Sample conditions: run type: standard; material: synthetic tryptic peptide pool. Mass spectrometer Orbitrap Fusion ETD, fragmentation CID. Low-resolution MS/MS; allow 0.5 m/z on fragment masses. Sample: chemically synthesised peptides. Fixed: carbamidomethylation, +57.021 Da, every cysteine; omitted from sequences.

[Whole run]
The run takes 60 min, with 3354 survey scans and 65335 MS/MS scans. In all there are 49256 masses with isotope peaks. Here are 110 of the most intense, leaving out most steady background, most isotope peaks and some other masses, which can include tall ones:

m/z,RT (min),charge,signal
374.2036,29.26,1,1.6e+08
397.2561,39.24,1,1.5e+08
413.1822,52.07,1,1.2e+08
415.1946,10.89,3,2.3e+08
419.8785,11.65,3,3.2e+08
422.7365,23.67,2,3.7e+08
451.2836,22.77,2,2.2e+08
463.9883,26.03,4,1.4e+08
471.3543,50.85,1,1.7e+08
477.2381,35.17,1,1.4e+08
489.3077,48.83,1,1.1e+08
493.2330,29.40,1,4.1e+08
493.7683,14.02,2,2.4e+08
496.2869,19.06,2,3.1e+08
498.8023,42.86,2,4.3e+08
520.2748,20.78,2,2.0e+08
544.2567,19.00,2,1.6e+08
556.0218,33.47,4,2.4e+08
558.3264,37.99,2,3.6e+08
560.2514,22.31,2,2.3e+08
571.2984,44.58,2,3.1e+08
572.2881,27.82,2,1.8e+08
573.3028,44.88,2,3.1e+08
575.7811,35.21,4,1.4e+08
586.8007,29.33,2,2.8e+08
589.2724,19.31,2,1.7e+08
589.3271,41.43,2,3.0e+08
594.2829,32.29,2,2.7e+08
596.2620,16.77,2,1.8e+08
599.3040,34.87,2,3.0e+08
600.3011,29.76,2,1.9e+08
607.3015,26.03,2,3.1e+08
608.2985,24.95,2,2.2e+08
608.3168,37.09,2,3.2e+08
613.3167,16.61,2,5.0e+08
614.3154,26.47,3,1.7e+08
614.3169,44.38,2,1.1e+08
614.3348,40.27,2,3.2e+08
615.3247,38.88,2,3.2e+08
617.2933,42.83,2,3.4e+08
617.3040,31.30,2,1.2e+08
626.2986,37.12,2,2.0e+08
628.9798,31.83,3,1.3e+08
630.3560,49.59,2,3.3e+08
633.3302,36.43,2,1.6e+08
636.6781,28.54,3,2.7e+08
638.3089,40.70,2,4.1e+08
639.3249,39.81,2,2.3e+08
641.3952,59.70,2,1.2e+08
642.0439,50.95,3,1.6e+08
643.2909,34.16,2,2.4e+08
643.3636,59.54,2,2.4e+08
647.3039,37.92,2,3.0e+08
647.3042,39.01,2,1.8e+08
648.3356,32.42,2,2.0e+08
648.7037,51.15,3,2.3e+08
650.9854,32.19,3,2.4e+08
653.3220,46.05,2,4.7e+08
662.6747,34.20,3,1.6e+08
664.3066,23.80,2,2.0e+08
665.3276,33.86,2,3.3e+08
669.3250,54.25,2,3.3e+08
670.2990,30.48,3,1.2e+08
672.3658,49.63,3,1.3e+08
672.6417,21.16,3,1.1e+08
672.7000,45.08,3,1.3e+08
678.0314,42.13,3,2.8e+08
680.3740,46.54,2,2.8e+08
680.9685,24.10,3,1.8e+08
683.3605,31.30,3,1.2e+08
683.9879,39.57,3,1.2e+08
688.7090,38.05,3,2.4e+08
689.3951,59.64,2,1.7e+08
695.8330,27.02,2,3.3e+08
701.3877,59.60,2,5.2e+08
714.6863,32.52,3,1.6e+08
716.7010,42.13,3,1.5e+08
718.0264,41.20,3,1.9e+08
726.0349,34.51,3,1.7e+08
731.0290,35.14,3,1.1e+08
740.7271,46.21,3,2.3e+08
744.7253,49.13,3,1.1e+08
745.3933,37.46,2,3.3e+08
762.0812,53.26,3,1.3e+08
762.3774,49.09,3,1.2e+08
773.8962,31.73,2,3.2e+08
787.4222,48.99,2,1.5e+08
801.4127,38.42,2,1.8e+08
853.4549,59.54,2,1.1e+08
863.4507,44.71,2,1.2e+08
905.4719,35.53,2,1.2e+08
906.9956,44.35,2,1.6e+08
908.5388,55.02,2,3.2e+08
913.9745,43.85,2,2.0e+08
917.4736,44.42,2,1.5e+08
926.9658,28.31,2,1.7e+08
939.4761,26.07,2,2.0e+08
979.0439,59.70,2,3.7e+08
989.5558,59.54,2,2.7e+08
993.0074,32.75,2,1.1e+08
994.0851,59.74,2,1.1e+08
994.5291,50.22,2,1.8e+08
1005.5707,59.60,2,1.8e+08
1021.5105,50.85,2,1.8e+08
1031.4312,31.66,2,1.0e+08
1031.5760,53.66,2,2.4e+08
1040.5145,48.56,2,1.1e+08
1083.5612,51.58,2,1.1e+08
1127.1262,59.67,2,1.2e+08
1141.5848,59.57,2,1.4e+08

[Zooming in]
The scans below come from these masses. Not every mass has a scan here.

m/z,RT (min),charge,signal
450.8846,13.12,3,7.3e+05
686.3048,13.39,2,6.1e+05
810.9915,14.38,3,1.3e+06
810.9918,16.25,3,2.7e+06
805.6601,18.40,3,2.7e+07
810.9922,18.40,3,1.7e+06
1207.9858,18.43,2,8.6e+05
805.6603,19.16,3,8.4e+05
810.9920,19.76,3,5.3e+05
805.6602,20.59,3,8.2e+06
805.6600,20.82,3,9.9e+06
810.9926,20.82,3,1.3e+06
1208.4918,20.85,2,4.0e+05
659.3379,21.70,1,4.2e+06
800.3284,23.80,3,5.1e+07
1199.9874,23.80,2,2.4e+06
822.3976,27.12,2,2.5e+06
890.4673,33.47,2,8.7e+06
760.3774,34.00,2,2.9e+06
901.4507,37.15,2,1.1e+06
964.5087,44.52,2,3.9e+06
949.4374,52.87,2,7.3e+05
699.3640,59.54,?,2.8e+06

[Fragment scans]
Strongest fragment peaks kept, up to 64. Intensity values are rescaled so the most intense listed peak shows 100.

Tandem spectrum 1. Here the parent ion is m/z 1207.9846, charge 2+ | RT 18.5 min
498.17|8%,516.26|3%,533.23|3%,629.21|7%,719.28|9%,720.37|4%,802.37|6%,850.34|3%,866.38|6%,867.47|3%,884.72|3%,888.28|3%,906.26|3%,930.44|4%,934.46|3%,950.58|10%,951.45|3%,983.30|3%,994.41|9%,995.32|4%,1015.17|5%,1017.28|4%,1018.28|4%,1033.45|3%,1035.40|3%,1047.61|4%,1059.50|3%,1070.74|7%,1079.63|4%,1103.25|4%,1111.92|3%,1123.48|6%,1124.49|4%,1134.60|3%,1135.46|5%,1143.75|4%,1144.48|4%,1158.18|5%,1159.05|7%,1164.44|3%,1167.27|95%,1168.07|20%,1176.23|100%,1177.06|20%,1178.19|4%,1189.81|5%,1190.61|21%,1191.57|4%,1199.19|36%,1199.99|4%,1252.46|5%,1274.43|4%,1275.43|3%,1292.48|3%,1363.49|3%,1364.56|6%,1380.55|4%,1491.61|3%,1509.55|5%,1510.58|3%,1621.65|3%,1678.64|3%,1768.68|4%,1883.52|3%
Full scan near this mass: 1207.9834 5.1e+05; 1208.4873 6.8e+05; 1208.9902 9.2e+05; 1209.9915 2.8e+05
Explained peaks:
533.23 y4
719.28 y6
866.38 y7
994.41 y8
1123.48 y9
1252.46 y10
1380.55 y11
1509.55 y12
1768.68 y14
950.58 y15(2+)
906.26 b7
1035.40 b8
1292.48 b10
1363.49 y11-NH3
1491.61 y12-H2O
498.17 b4-H2O
629.21 b5-H2O
888.28 b7-H2O
1017.28 b8-H2O
1018.28 b8-NH3
1274.43 b10-H2O
1678.64 b13-H2O
1199.19 parent-H2O(2+)
720.37 y6 iso1
867.47 y7 iso1
995.32 y8 iso1
1124.49 y9 iso1
1510.58 y12 iso1
Candidate: EQEEMMQEQEEKM[Oxidation]GEQEEK
Confidence in the match: confident

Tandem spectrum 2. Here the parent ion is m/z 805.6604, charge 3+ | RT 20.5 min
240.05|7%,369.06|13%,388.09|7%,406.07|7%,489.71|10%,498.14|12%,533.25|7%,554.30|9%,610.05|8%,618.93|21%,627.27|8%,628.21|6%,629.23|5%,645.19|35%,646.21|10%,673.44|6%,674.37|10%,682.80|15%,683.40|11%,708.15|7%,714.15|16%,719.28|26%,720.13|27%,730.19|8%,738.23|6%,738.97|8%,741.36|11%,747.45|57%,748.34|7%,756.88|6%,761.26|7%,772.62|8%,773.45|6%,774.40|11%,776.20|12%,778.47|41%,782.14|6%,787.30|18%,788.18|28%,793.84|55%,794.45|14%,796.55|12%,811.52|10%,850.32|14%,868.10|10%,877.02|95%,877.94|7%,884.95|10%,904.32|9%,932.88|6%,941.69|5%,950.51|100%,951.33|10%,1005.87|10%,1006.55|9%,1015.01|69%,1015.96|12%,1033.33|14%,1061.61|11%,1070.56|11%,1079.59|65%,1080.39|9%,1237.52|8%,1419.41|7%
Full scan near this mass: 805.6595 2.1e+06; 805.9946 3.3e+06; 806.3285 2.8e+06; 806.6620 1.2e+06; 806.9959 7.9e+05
Same neutral mass as scan 1, in a different charge state, but 2 min later. A modification may sit on another residue here, which would move the fragments between the two sites. Recurring here: scan 1's y4, y6 and y15(2+).
Explained peaks:
533.25 y4
719.28 y6
850.32 y7
489.71 y8(2+)
554.30 y9(2+)
618.93 y10(2+)
682.80 y11(2+)
747.45 y12(2+)
811.52 y13(2+)
877.02 y14(2+)
950.51 y15(2+)
1015.01 y16(2+)
1079.59 y17(2+)
720.13 y17(3+)
794.45 b6
388.09 y3-NH3
738.23 y12-H2O(2+)
240.05 b2-H2O
369.06 b3-H2O
498.14 b4-H2O
776.20 b6-H2O
904.32 b7-H2O
1033.33 b8-H2O
1419.41 b11-H2O
774.40 b12-H2O(2+)
932.88 b15-H2O(2+)
1061.61 b17-H2O(2+)
645.19 b5-H2O or y5-NH3
1005.87 b16(2+) or y16-H2O(2+)
1070.56 b17(2+) or y17-H2O(2+)
Candidate: EQEEM[Oxidation]MQEQEEKMGEQEEK
Confidence in the match: leaning
Next best: EQEEMM[Oxidation]QEQEEKMGEQEEK, doubtful
The peaks do not settle the modification site.

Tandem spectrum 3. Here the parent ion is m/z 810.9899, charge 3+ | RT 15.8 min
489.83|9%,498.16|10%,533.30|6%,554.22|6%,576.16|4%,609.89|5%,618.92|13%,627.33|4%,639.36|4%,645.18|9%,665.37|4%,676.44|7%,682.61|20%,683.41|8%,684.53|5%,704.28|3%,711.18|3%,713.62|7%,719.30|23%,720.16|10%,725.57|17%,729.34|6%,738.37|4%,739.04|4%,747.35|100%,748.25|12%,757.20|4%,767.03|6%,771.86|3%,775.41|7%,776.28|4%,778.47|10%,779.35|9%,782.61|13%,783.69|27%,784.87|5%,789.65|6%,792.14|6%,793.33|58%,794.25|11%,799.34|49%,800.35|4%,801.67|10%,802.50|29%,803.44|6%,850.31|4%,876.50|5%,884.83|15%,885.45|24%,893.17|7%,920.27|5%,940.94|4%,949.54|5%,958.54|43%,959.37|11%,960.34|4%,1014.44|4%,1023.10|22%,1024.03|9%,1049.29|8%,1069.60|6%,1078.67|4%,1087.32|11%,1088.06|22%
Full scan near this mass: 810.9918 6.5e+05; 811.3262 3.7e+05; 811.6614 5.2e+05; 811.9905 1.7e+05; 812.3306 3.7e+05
Compared with scan 1, this peptide measures about 15.99 Da heavier. Recurring here: that scan's y4 and y6. Shifted by that mass, divided by the ion's charge: scan 1's y15(2+) to 958.54.
Explained peaks:
533.30 y4
719.30 y6
850.31 y7
489.83 y8(2+)
554.22 y9(2+)
618.92 y10(2+)
747.35 y12(2+)
884.83 y14(2+)
958.54 y15(2+)
1023.10 y16(2+)
1087.32 y17(2+)
725.57 y17(3+)
802.50 y13-H2O(2+)
498.16 b4-H2O
793.33 b6-NH3
920.27 b7-H2O
645.18 b5-H2O or y5-NH3
682.61 y16(3+) or y11(2+)
720.16 y6 iso1
794.25 b6-NH3 iso1
Candidate: EQEEM[Oxidation]M[Oxidation]QEQEEKMGEQEEK
Confidence in the match: confident

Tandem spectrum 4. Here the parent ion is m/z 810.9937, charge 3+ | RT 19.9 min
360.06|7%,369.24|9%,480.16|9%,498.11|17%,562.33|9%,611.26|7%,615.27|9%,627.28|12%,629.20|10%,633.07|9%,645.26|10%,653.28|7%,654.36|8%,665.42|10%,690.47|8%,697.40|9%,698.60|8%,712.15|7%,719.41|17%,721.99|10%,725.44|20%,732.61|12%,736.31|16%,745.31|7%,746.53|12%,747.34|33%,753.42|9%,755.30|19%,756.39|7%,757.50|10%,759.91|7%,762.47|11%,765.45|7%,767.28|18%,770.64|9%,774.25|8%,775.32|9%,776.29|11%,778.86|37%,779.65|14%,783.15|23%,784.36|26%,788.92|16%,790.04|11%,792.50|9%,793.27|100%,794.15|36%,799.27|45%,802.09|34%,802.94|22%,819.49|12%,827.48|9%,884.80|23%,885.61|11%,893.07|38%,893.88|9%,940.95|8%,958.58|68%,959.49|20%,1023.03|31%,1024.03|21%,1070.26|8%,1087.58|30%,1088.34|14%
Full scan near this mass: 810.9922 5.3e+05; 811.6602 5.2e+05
The same precursor as scan 3, but 4 min later. A modification may sit on another residue here, which would move the fragments between the two sites. The peaks in common include scan 3's y15(2+), y16(2+) and y17(2+).
Explained peaks:
360.06 y6(2+)
562.33 y9(2+)
755.30 y12(2+)
819.49 y13(2+)
893.07 y14(2+)
958.58 y15(2+)
1023.03 y16(2+)
1087.58 y17(2+)
645.26 y5-NH3
629.20 b5-H2O
776.29 b6-H2O
774.25 b12-H2O(2+)
719.41 y6 or b11(2+)
Candidate: EQEEMM[Oxidation]QEQEEKM[Oxidation]GEQEEK
Confidence in the match: tentative
Next best: EQEEM[Oxidation]MQEQEEKM[Oxidation]GEQEEK, doubtful
The peaks do not settle the modification site.

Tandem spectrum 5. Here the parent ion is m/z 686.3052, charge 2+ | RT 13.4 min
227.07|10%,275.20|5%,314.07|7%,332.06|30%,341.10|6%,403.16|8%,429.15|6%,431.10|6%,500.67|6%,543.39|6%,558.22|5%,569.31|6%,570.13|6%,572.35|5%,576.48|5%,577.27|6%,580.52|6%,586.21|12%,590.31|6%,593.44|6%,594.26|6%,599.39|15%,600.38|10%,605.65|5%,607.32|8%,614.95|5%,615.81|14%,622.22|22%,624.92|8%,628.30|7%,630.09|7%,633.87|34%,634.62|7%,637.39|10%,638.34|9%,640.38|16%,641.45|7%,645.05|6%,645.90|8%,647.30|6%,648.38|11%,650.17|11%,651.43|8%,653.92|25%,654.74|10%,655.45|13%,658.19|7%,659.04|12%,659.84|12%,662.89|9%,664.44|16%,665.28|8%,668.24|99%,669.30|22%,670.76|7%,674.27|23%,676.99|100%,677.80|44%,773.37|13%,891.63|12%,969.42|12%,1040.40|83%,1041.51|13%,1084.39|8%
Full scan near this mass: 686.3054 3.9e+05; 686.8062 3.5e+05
Explained peaks:
332.06 y3
403.16 y4
773.37 y8
1084.39 y11
586.21 y12(2+)
599.39 b6
969.42 b10
1040.40 b11
633.87 b13(2+)
314.07 y3-H2O
658.19 y7-H2O
676.99 parent-H2O(2+)
1041.51 b11 iso1
Candidate: LSSSSHPGSEAPES
Confidence in the match: confident

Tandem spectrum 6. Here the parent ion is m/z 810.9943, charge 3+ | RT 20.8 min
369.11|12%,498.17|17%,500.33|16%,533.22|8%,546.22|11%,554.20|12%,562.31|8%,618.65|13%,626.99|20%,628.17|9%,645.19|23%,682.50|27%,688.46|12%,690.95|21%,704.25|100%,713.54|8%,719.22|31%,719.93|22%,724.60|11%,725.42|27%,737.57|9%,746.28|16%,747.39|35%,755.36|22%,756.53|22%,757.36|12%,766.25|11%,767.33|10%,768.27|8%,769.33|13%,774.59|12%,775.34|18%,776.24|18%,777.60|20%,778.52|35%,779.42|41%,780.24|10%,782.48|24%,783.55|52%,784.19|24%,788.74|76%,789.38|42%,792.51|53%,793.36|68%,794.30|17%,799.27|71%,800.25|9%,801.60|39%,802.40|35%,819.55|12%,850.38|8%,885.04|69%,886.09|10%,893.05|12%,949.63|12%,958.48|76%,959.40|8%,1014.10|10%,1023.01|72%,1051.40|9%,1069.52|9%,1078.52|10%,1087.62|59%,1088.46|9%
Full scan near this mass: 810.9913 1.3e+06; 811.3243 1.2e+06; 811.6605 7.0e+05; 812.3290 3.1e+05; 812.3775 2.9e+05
Same precursor as scan 3, but 5 min later. A modification may sit on another residue here, which would move the fragments between the two sites. Shared peaks include that scan's y4, y14(2+), y15(2+), y16(2+) and y17(2+).
Explained peaks:
533.22 y4
562.31 y9(2+)
626.99 y10(2+)
690.95 y11(2+)
755.36 y12(2+)
819.55 y13(2+)
885.04 y14(2+)
958.48 y15(2+)
1023.01 y16(2+)
1087.62 y17(2+)
1051.40 b8
783.55 b12(2+)
369.11 b3-H2O
645.19 b5-H2O or y5-NH3
719.22 y6 or b11(2+)
1014.10 b16(2+) or y16-H2O(2+)
1078.52 b17(2+) or y17-H2O(2+)
Candidate: EQEEM[Oxidation]MQEQEEKM[Oxidation]GEQEEK
Confidence in the match: tentative
Next best: EQEEMM[Oxidation]QEQEEKM[Oxidation]GEQEEK, doubtful
The peaks do not settle the modification site.

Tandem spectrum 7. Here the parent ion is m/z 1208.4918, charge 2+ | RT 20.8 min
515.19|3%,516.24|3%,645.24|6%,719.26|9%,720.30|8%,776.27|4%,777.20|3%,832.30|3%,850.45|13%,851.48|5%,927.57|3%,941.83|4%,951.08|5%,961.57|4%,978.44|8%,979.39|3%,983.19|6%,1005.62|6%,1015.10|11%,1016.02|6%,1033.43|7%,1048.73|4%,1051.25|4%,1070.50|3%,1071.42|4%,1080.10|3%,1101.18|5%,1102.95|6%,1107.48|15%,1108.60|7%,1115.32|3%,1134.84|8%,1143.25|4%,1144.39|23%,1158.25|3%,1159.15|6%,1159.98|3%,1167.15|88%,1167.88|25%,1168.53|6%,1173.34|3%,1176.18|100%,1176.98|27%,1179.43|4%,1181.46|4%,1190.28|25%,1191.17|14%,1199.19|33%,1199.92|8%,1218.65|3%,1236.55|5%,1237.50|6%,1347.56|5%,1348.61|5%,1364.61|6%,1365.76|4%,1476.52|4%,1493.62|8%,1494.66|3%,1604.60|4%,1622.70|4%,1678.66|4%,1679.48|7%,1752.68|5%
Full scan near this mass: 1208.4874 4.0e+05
Explained peaks:
719.26 y6
850.45 y7
978.44 y8
1107.48 y9
1236.55 y10
1364.61 y11
1493.62 y12
1752.68 y14
1015.10 y16(2+)
1051.25 b8
1179.43 b9
515.19 y4-H2O
832.30 y7-H2O
1347.56 y11-NH3
1476.52 y12-NH3
1604.60 y13-NH3
776.27 b6-H2O
1033.43 b8-H2O
1678.66 b13-H2O
1199.19 parent-H2O(2+)
1199.92 parent-NH3(2+)
851.48 y7 iso1
979.39 y8 iso1
1108.60 y9 iso1
1348.61 y11-NH3 iso1
1365.76 y11 iso1
1494.66 y12 iso1
Candidate: EQEEM[Oxidation]MQEQEEKMGEQEEK isolated at M+1
Confidence in the match: fairly confident
Next best: EQEEMM[Oxidation]QEQEEKMGEQEEK isolated at M+1, doubtful
The peaks do not settle the modification site.

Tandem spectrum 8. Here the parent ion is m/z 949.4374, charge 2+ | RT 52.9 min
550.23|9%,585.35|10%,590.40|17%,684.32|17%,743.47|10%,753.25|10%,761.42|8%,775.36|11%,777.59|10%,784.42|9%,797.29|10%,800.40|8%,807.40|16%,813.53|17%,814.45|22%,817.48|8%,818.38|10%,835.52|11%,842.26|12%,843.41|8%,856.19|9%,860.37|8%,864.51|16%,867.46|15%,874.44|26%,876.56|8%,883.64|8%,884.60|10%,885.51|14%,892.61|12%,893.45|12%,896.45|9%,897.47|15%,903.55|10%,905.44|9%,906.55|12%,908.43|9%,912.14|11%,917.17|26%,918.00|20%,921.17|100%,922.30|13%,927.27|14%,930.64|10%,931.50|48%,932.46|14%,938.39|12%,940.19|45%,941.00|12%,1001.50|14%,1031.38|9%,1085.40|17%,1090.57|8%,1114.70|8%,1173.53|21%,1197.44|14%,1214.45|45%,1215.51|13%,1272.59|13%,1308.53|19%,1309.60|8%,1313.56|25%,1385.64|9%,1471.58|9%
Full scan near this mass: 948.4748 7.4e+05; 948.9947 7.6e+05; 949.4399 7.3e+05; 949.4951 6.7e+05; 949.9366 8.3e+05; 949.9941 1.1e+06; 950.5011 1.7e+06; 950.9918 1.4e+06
Explained peaks:
590.40 y5
753.25 y6
867.46 y7
938.39 y8
1085.40 y9
1214.45 y10
1313.56 y11
835.52 y14(2+)
585.35 b5
684.32 b6
1031.38 b9
1308.53 b11
1471.58 b12
1197.44 y10-NH3
940.19 parent-H2O(2+)
1215.51 y10 iso1
1309.60 b11 iso1
Candidate: DLDQLVEM[Oxidation]ANYYALSH
Confidence in the match: confident

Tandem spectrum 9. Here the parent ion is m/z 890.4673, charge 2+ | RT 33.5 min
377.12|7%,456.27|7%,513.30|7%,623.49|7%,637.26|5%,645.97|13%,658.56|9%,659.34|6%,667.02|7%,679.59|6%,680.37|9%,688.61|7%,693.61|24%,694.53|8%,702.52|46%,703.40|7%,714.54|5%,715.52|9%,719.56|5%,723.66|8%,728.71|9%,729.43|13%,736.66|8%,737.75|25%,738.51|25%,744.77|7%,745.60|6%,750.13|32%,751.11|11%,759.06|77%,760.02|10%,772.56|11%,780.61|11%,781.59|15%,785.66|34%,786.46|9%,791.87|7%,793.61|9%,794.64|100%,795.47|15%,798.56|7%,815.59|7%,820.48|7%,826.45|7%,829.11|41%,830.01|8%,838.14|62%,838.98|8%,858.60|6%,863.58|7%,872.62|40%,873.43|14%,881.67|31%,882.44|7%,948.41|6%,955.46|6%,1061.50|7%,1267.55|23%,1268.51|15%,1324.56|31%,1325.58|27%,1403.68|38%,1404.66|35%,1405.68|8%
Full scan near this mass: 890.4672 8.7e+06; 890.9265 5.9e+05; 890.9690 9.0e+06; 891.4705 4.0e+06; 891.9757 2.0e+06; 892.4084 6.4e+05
Explained peaks:
377.12 y4
826.45 y8
955.46 y9
1267.55 y12
1324.56 y13
719.56 y14(2+)
798.56 y16(2+)
456.27 b5
513.30 b6
645.97 b13(2+)
1403.68 b14
702.52 b14(2+)
759.06 b15(2+)
794.64 b16(2+)
838.14 b17(2+)
680.37 y7-H2O or b8-NH3
881.67 parent-H2O(2+)
1268.51 y12 iso1
1325.58 y13 iso1
1404.66 b14 iso1
Candidate: LASALGPSQEQHAILASS
Confidence in the match: confident

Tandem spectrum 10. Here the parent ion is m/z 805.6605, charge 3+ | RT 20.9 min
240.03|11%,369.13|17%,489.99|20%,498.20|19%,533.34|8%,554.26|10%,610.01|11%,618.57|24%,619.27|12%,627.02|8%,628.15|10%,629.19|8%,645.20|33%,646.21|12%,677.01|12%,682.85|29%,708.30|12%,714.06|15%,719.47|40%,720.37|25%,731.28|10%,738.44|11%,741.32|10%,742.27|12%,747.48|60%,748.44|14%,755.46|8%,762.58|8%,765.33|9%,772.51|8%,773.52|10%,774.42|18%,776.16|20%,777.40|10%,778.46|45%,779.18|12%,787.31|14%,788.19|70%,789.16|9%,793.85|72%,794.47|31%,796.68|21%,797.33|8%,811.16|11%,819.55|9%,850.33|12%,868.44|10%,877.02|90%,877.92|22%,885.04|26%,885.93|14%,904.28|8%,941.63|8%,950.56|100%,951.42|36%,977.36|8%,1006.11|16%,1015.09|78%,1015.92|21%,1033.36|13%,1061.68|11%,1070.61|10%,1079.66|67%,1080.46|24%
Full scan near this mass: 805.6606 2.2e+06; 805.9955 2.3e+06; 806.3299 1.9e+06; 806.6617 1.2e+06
The same neutral mass as scan 1, at another charge, but 2 min later. A modification may sit on another residue here, which would move the fragments between the two sites. The peaks in common include that scan's y4, y6 and y15(2+).
Explained peaks:
533.34 y4
719.47 y6
850.33 y7
489.99 y8(2+)
554.26 y9(2+)
619.27 y10(2+)
682.85 y11(2+)
747.48 y12(2+)
877.02 y14(2+)
950.56 y15(2+)
1015.09 y16(2+)
1079.66 y17(2+)
794.47 b6
941.63 y15-H2O(2+)
498.20 b4-H2O
1061.68 b17-H2O(2+)
1006.11 b16(2+) or y16-H2O(2+)
1070.61 b17(2+) or y17-H2O(2+)
Candidate: EQEEM[Oxidation]MQEQEEKMGEQEEK
Confidence in the match: tentative
Next best: EQEEMM[Oxidation]QEQEEKMGEQEEK, tentative
The peaks do not settle the modification site.

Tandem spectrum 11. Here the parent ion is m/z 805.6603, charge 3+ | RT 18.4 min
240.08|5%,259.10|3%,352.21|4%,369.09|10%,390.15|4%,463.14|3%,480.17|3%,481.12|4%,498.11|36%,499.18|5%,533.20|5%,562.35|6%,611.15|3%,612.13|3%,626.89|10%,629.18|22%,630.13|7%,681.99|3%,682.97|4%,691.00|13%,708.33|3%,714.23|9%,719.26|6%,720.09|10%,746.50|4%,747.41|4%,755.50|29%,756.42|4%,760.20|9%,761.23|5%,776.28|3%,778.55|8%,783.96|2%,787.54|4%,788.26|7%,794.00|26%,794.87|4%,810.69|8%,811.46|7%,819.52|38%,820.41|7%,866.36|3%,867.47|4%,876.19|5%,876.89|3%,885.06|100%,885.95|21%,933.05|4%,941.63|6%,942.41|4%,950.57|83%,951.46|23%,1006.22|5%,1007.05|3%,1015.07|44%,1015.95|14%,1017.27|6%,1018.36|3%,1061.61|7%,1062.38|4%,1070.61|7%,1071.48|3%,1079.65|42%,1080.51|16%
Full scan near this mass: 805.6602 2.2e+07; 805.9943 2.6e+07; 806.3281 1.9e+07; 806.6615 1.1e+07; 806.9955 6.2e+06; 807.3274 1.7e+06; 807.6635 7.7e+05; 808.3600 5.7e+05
Same neutral mass as scan 1, at another charge and at about the same time. Shared peaks include scan 1's y4, y6, y7 and y15(2+).
Explained peaks:
533.20 y4
719.26 y6
866.36 y7
562.35 y9(2+)
626.89 y10(2+)
691.00 y11(2+)
755.50 y12(2+)
819.52 y13(2+)
885.06 y14(2+)
950.57 y15(2+)
1015.07 y16(2+)
1079.65 y17(2+)
720.09 y17(3+)
240.08 b2-H2O
369.09 b3-H2O
629.18 b5-H2O
760.20 b6-H2O
810.69 y13-H2O(2+) or y13-NH3(2+)
Candidate: EQEEMMQEQEEKM[Oxidation]GEQEEK
Confidence in the match: confident

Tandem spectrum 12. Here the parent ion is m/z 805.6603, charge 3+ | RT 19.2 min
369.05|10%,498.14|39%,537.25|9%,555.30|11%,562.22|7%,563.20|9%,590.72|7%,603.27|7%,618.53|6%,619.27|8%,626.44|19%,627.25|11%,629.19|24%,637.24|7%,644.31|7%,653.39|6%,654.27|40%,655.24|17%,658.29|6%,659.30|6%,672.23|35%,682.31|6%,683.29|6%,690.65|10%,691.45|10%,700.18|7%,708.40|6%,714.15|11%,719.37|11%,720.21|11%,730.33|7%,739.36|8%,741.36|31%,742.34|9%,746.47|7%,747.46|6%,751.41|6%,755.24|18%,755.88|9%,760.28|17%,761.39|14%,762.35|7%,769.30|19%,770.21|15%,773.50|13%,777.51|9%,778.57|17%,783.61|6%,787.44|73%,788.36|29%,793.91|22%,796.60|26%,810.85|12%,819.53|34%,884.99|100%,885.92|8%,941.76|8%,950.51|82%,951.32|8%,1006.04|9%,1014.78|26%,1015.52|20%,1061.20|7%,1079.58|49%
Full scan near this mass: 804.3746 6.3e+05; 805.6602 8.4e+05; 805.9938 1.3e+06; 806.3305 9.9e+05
The same precursor as scan 11. The peaks in common include that scan's y9(2+), y12(2+), y13(2+), y14(2+), y15(2+), y16(2+), y17(2+) and y17(3+).
Explained peaks:
719.37 y6
562.22 y9(2+)
755.24 y12(2+)
819.53 y13(2+)
884.99 y14(2+)
950.51 y15(2+)
1014.78 y16(2+)
1079.58 y17(2+)
720.21 y17(3+)
644.31 y5-H2O
369.05 b3-H2O
629.19 b5-H2O
760.28 b6-H2O
619.27 a5
1006.04 b16(2+) or y16-H2O(2+)
Candidate: EQEEMMQEQEEKM[Oxidation]GEQEEK
Confidence in the match: confident

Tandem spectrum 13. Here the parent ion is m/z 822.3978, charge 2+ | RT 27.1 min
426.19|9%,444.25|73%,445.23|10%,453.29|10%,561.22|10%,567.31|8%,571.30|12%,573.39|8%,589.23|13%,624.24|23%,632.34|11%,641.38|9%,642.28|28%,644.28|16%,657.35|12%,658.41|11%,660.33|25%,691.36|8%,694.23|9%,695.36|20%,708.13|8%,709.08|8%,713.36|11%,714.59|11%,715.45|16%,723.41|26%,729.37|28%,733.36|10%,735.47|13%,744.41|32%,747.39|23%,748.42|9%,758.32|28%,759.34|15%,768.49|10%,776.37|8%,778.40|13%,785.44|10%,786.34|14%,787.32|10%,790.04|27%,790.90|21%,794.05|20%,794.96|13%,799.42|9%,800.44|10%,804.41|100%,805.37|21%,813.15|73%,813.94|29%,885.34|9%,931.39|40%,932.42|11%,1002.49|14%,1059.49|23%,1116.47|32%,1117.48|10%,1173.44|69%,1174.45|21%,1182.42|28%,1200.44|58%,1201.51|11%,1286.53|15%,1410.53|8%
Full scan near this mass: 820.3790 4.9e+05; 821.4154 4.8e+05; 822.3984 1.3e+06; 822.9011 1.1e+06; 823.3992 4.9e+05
Explained peaks:
444.25 y4
573.39 y5
644.28 y6
759.34 y7
931.39 y9
1002.49 y10
1059.49 y11
1116.47 y12
1173.44 y13
1286.53 y14
744.41 y17(2+)
794.05 y18(2+)
642.28 b9
713.36 b10
885.34 b12
1200.44 b15
1410.53 b17
426.19 y4-H2O
453.29 b6-H2O
567.31 b8-H2O
624.24 b9-H2O
695.36 b10-H2O
1182.42 b15-H2O
813.15 parent-H2O(2+)
445.23 y4 iso1
932.42 y9 iso1
1117.48 y12 iso1
1174.45 y13 iso1
1201.51 b15 iso1
Candidate: GVGGSLGGGAGDDAEPLSK
Confidence in the match: confident

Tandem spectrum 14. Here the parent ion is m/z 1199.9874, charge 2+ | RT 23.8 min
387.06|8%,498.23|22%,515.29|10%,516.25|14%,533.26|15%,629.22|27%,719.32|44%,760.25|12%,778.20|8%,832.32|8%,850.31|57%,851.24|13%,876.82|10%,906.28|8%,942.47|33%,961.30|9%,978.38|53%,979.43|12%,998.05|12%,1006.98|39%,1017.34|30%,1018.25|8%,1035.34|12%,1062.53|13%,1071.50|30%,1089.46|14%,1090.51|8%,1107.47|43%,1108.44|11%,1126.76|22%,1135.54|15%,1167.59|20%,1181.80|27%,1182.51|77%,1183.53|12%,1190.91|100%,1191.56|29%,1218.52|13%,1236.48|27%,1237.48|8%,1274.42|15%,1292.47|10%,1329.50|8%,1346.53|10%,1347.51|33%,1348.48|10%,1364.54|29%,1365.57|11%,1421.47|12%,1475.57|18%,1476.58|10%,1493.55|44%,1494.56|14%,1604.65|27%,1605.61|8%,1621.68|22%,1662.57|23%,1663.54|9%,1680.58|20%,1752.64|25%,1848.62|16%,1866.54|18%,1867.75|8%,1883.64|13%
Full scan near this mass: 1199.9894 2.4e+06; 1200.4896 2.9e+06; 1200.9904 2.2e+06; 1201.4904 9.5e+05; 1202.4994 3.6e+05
Against scan 1, the neutral mass is about 15.99 Da lighter. Shared peaks include that scan's b7, b8, b10, y4 and y6. Shifted by that mass: scan 1's y7 to 850.31, y8 to 978.38, y9 to 1107.47, y10 to 1236.48, y11 to 1364.54.
Explained peaks:
533.26 y4
719.32 y6
850.31 y7
978.38 y8
1107.47 y9
1236.48 y10
1364.54 y11
1493.55 y12
1621.68 y13
1752.64 y14
876.82 y14(2+)
1883.64 y15
942.47 y15(2+)
1006.98 y16(2+)
1071.50 y17(2+)
1135.54 y18(2+)
387.06 b3
778.20 b6
906.28 b7
1035.34 b8
1292.47 b10
1421.47 b11
1680.58 b13
1866.54 b15
515.29 y4-H2O
832.32 y7-H2O
961.30 y8-NH3
1089.46 y9-H2O
1218.52 y10-H2O
1346.53 y11-H2O
1347.51 y11-NH3
1475.57 y12-H2O
1604.65 y13-NH3
498.23 b4-H2O
629.22 b5-H2O
760.25 b6-H2O
1017.34 b8-H2O
1274.42 b10-H2O
1662.57 b13-H2O
1848.62 b15-H2O
516.25 b4 or y4-NH3
998.05 b16(2+) or y16-H2O(2+)
1062.53 b17(2+) or y17-H2O(2+)
1190.91 parent-H2O(2+)
851.24 y7 iso1
979.43 y8 iso1
1090.51 y9-H2O iso1
1108.44 y9 iso1
1237.48 y10 iso1
1348.48 y11-NH3 iso1
1365.57 y11 iso1
1494.56 y12 iso1
1605.61 y13-NH3 iso1
Candidate: EQEEMMQEQEEKMGEQEEK
Confidence in the match: confident

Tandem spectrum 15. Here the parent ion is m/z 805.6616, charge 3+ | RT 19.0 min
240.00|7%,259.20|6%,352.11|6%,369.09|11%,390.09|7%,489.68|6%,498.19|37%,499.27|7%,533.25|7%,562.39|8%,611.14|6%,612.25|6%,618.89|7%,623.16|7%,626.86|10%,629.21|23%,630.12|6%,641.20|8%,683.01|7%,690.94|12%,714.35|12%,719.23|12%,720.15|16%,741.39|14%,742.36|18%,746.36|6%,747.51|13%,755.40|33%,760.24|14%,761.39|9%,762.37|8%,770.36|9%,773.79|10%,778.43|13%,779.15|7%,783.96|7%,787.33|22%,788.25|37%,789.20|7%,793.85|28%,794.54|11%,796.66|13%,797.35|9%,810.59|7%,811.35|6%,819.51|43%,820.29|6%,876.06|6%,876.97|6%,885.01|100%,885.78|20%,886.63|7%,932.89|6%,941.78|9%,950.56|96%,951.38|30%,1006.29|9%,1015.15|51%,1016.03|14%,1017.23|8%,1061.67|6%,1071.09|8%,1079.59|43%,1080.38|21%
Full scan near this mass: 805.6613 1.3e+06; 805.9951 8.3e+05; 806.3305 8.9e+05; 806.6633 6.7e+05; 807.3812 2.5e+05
Same precursor as scan 11. Shared peaks include scan 11's y11(2+), y12(2+), y13(2+), y14(2+), y15(2+), y16(2+), y17(2+) and y17(3+).
Explained peaks:
533.25 y4
719.23 y6
562.39 y9(2+)
626.86 y10(2+)
690.94 y11(2+)
755.40 y12(2+)
819.51 y13(2+)
885.01 y14(2+)
950.56 y15(2+)
1015.15 y16(2+)
1079.59 y17(2+)
720.15 y17(3+)
778.43 b6
746.36 y12-H2O(2+)
240.00 b2-H2O
369.09 b3-H2O
629.21 b5-H2O
760.24 b6-H2O
932.89 b15-H2O(2+)
761.39 b6-H2O iso1
Candidate: EQEEMMQEQEEKM[Oxidation]GEQEEK
Confidence in the match: confident

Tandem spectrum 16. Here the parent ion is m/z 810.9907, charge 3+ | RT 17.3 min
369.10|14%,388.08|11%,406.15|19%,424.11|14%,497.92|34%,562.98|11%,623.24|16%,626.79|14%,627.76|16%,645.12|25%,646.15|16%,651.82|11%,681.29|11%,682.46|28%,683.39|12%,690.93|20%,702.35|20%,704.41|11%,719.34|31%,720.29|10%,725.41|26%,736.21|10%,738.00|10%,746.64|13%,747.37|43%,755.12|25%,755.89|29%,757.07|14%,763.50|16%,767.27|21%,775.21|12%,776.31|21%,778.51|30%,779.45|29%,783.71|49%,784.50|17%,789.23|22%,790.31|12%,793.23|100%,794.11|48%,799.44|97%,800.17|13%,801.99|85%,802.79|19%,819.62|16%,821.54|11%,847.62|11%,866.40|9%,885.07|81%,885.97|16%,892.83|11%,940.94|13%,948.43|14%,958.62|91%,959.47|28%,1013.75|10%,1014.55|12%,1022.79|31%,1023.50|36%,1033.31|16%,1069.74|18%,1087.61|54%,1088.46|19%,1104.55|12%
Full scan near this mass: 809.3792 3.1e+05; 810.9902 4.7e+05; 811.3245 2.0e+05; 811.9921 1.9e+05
Same precursor as scan 3. A modification may sit on another residue here, which would move the fragments between the two sites. The peaks in common include scan 3's y6, y14(2+), y15(2+), y16(2+) and y17(2+).
Explained peaks:
719.34 y6
866.40 y7
626.79 y10(2+)
690.93 y11(2+)
819.62 y13(2+)
885.07 y14(2+)
958.62 y15(2+)
1022.79 y16(2+)
1087.61 y17(2+)
783.71 b12(2+)
369.10 b3-H2O
776.31 b6-H2O
1033.31 b8-H2O
720.29 y6 iso1
Candidate: EQEEM[Oxidation]MQEQEEKM[Oxidation]GEQEEK
Confidence in the match: leaning
Next best: EQEEMM[Oxidation]QEQEEKM[Oxidation]GEQEEK, doubtful
The peaks do not settle the modification site.

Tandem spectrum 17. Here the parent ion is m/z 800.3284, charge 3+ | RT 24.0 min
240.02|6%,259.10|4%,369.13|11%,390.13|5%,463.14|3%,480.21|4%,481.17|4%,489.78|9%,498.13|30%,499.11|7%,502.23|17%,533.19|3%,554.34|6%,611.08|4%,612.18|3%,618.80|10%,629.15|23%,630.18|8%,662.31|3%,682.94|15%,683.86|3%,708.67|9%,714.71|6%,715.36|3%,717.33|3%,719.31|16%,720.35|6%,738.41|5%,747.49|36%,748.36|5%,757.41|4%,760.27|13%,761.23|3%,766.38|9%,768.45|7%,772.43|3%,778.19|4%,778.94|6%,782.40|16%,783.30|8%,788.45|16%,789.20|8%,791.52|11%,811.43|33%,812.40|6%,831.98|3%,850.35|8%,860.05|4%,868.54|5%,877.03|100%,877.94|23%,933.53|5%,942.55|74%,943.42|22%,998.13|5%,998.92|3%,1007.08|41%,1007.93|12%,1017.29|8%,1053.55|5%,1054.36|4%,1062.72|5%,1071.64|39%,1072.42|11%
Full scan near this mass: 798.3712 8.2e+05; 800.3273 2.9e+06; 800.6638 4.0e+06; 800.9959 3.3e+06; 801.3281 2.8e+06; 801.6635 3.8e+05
Same neutral mass as scan 14, at another charge and at about the same time. The peaks in common include scan 14's b6, y4, y6, y7, y14(2+), y15(2+), y16(2+) and y17(2+).
Explained peaks:
533.19 y4
662.31 y5
719.31 y6
850.35 y7
489.78 y8(2+)
554.34 y9(2+)
618.80 y10(2+)
682.94 y11(2+)
747.49 y12(2+)
811.43 y13(2+)
877.03 y14(2+)
942.55 y15(2+)
1007.08 y16(2+)
1071.64 y17(2+)
778.19 b6
240.02 b2-H2O
369.13 b3-H2O
498.13 b4-H2O
629.15 b5-H2O
760.27 b6-H2O
1017.29 b8-H2O
766.38 b12-H2O(2+)
720.35 y6 iso1
Candidate: EQEEMMQEQEEKMGEQEEK
Confidence in the match: confident

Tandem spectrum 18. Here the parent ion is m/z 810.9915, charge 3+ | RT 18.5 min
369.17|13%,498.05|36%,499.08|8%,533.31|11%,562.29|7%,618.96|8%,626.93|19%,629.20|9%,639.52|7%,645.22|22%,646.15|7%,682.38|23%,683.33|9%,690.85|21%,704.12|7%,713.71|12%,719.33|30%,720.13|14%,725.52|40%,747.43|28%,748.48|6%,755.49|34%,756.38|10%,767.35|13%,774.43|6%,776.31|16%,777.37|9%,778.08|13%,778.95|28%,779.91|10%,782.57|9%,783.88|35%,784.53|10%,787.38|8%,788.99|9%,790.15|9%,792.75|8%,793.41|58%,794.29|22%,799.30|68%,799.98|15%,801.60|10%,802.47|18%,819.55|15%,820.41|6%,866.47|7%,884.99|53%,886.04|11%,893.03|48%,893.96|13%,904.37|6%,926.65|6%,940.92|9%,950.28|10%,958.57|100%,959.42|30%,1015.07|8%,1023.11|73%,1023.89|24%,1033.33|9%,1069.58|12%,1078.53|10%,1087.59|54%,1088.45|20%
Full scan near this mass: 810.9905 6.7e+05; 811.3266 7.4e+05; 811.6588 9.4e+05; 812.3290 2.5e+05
The same precursor as scan 3, but 3 min later. A modification may sit on another residue here, which would move the fragments between the two sites. Recurring here: scan 3's y4, y6, y14(2+), y15(2+), y16(2+), y17(2+) and y17(3+).
Explained peaks:
533.31 y4
719.33 y6
866.47 y7
562.29 y9(2+)
626.93 y10(2+)
690.85 y11(2+)
755.49 y12(2+)
819.55 y13(2+)
884.99 y14(2+)
958.57 y15(2+)
639.52 y15(3+)
1023.11 y16(2+)
1087.59 y17(2+)
725.52 y17(3+)
369.17 b3-H2O
776.31 b6-H2O
904.37 b7-H2O
1033.33 b8-H2O
774.43 b12-H2O(2+)
940.92 b15-H2O(2+)
1069.58 b17-H2O(2+)
645.22 b5-H2O or y5-NH3
1078.53 b17(2+) or y17-H2O(2+)
720.13 y6 iso1
777.37 b6-H2O iso1
Candidate: EQEEM[Oxidation]MQEQEEKM[Oxidation]GEQEEK
Confidence in the match: tentative
Next best: EQEEMM[Oxidation]QEQEEKM[Oxidation]GEQEEK, tentative
The peaks do not settle the modification site.

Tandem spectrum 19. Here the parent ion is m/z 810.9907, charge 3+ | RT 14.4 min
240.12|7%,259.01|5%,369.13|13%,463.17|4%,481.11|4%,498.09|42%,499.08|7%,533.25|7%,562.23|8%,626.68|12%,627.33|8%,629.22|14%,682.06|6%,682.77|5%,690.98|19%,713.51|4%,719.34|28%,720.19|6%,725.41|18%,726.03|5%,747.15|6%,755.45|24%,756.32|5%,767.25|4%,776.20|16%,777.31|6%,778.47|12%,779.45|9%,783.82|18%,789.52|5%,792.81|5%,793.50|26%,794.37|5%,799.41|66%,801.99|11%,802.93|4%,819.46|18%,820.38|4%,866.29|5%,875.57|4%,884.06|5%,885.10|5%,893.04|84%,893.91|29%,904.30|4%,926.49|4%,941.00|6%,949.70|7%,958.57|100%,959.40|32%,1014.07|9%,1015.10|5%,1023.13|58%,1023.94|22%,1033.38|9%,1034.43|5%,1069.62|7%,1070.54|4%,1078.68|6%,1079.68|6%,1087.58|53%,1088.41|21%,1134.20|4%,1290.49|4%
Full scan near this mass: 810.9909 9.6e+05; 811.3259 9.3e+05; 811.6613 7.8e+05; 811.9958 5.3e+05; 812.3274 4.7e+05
The same precursor as scan 3. A modification may sit on another residue here, which would move the fragments between the two sites. Recurring here: scan 3's y4, y6, y15(2+), y16(2+), y17(2+) and y17(3+).
Explained peaks:
533.25 y4
719.34 y6
866.29 y7
562.23 y9(2+)
626.68 y10(2+)
690.98 y11(2+)
755.45 y12(2+)
819.46 y13(2+)
893.04 y14(2+)
958.57 y15(2+)
1023.13 y16(2+)
1087.58 y17(2+)
725.41 y17(3+)
240.12 b2-H2O
369.13 b3-H2O
629.22 b5-H2O
776.20 b6-H2O
904.30 b7-H2O
1033.38 b8-H2O
1290.49 b10-H2O
1014.07 b16(2+) or y16-H2O(2+)
720.19 y6 iso1
Candidate: EQEEMM[Oxidation]QEQEEKM[Oxidation]GEQEEK
Confidence in the match: fairly confident
Next best: EQEEM[Oxidation]MQEQEEKM[Oxidation]GEQEEK, doubtful
The peaks do not settle the modification site.

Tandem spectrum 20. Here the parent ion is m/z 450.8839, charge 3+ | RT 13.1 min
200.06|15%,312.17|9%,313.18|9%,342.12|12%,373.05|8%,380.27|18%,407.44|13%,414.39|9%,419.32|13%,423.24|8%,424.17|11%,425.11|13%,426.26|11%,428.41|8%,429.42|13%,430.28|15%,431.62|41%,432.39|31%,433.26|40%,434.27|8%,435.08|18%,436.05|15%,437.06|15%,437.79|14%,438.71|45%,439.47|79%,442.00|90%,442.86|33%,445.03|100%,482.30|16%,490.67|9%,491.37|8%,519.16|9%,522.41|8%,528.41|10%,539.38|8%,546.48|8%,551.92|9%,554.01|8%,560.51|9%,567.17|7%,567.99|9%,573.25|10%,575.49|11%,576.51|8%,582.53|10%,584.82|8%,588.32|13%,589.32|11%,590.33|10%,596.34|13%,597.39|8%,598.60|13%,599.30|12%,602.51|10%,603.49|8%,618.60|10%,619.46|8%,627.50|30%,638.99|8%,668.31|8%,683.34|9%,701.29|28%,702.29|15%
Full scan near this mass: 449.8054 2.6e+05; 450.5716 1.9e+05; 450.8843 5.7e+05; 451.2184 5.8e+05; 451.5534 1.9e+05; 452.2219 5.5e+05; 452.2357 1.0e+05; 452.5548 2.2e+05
Explained peaks:
312.17 y2
425.11 y3
482.30 y4
596.34 y5
683.34 y6
342.12 y6(2+)
490.67 y9(2+)
627.50 y12(2+)
442.00 b5
539.38 b6
668.31 b7
424.17 b5-H2O
445.03 parent-H2O(3+)
442.86 b5 iso1
Candidate: PGSEAPESNGLHR
Confidence in the match: confident

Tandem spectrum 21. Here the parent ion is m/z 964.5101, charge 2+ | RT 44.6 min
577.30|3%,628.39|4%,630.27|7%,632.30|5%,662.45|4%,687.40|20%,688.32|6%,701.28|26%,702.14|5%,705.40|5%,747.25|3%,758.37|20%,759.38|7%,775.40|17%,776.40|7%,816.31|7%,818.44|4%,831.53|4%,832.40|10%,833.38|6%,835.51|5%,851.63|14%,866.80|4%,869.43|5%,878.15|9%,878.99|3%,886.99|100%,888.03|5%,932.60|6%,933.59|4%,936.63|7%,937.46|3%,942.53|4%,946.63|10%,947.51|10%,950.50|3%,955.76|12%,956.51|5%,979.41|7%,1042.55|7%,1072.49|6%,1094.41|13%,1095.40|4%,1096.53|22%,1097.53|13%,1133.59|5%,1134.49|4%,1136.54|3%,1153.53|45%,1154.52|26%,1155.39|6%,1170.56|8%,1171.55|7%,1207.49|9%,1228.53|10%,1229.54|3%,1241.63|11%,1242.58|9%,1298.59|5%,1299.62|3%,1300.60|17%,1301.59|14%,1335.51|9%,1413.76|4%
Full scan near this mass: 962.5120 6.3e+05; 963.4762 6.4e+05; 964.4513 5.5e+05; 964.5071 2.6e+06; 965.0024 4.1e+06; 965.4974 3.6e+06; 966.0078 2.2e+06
Explained peaks:
630.27 y7
687.40 y8
1096.53 y12
1153.53 y13
577.30 y13(2+)
1300.60 y14
1413.76 y15
851.63 y17(2+)
628.39 b5
775.40 b6
832.40 b7
1042.55 b9
1170.56 b10
1241.63 b11
1298.59 b12
869.43 y10-NH3
1136.54 y13-NH3
758.37 y9 or b6-NH3
955.76 parent-H2O(2+)
688.32 y8 iso1
776.40 b6 iso1
833.38 b7 iso1
1097.53 y12 iso1
1154.52 y13 iso1
1171.55 b10 iso1
1242.58 b11 iso1
1299.62 b12 iso1
1301.59 y14 iso1
Candidate: LIQCLFGPLQAGPSNAGGK
Confidence in the match: confident

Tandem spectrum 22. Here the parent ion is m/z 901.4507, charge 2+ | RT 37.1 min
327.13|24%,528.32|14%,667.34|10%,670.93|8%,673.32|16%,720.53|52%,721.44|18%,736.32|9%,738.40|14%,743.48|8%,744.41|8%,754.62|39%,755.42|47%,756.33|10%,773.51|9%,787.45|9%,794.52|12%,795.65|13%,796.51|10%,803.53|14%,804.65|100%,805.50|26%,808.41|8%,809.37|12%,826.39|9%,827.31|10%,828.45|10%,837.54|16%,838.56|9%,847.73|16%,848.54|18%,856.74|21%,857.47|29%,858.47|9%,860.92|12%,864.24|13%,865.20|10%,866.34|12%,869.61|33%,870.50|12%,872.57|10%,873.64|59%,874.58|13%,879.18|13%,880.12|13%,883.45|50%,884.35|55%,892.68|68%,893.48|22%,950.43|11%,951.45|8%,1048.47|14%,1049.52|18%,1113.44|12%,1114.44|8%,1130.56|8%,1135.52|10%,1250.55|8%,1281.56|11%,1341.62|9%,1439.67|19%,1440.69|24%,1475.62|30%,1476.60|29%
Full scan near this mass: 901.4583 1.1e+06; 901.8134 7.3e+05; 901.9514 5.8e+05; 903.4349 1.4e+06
Explained peaks:
1048.47 y11
1135.52 y12
1475.62 y15
327.13 b3
667.34 b6
754.62 b7
950.43 b9
1439.67 b14
736.32 b7-H2O
892.68 parent-H2O(2+)
1476.60 y15 iso1
Candidate: VQVPENSPVGSM[Oxidation]VVSVSA
Confidence in the match: fairly confident

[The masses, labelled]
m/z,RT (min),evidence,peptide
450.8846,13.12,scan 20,PGSEAPESNGLHR
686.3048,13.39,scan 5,LSSSSHPGSEAPES
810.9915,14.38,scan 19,EQEEMM[Oxidation]QEQEEKM[Oxidation]GEQEEK (site uncertain)
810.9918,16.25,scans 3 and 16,EQEEM[Oxidation]M[Oxidation]QEQEEKMGEQEEK
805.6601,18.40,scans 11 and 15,EQEEMMQEQEEKM[Oxidation]GEQEEK
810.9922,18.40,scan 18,EQEEM[Oxidation]MQEQEEKM[Oxidation]GEQEEK (site uncertain)
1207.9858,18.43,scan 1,EQEEMMQEQEEKM[Oxidation]GEQEEK
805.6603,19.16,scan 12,EQEEMMQEQEEKM[Oxidation]GEQEEK
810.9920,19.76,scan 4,EQEEMM[Oxidation]QEQEEKM[Oxidation]GEQEEK (site uncertain)
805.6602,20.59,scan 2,EQEEM[Oxidation]MQEQEEKMGEQEEK (site uncertain)
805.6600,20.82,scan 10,EQEEM[Oxidation]MQEQEEKMGEQEEK (site uncertain)
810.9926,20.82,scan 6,EQEEM[Oxidation]MQEQEEKM[Oxidation]GEQEEK (site uncertain)
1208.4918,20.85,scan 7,EQEEM[Oxidation]MQEQEEKMGEQEEK isolated at M+1 (site uncertain)
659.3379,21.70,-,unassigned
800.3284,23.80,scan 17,EQEEMMQEQEEKMGEQEEK
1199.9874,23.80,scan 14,EQEEMMQEQEEKMGEQEEK
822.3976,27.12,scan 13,GVGGSLGGGAGDDAEPLSK
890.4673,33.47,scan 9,LASALGPSQEQHAILASS
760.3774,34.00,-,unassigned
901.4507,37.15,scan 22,VQVPENSPVGSM[Oxidation]VVSVSA
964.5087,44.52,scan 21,LIQCLFGPLQAGPSNAGGK
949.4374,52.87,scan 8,DLDQLVEM[Oxidation]ANYYALSH
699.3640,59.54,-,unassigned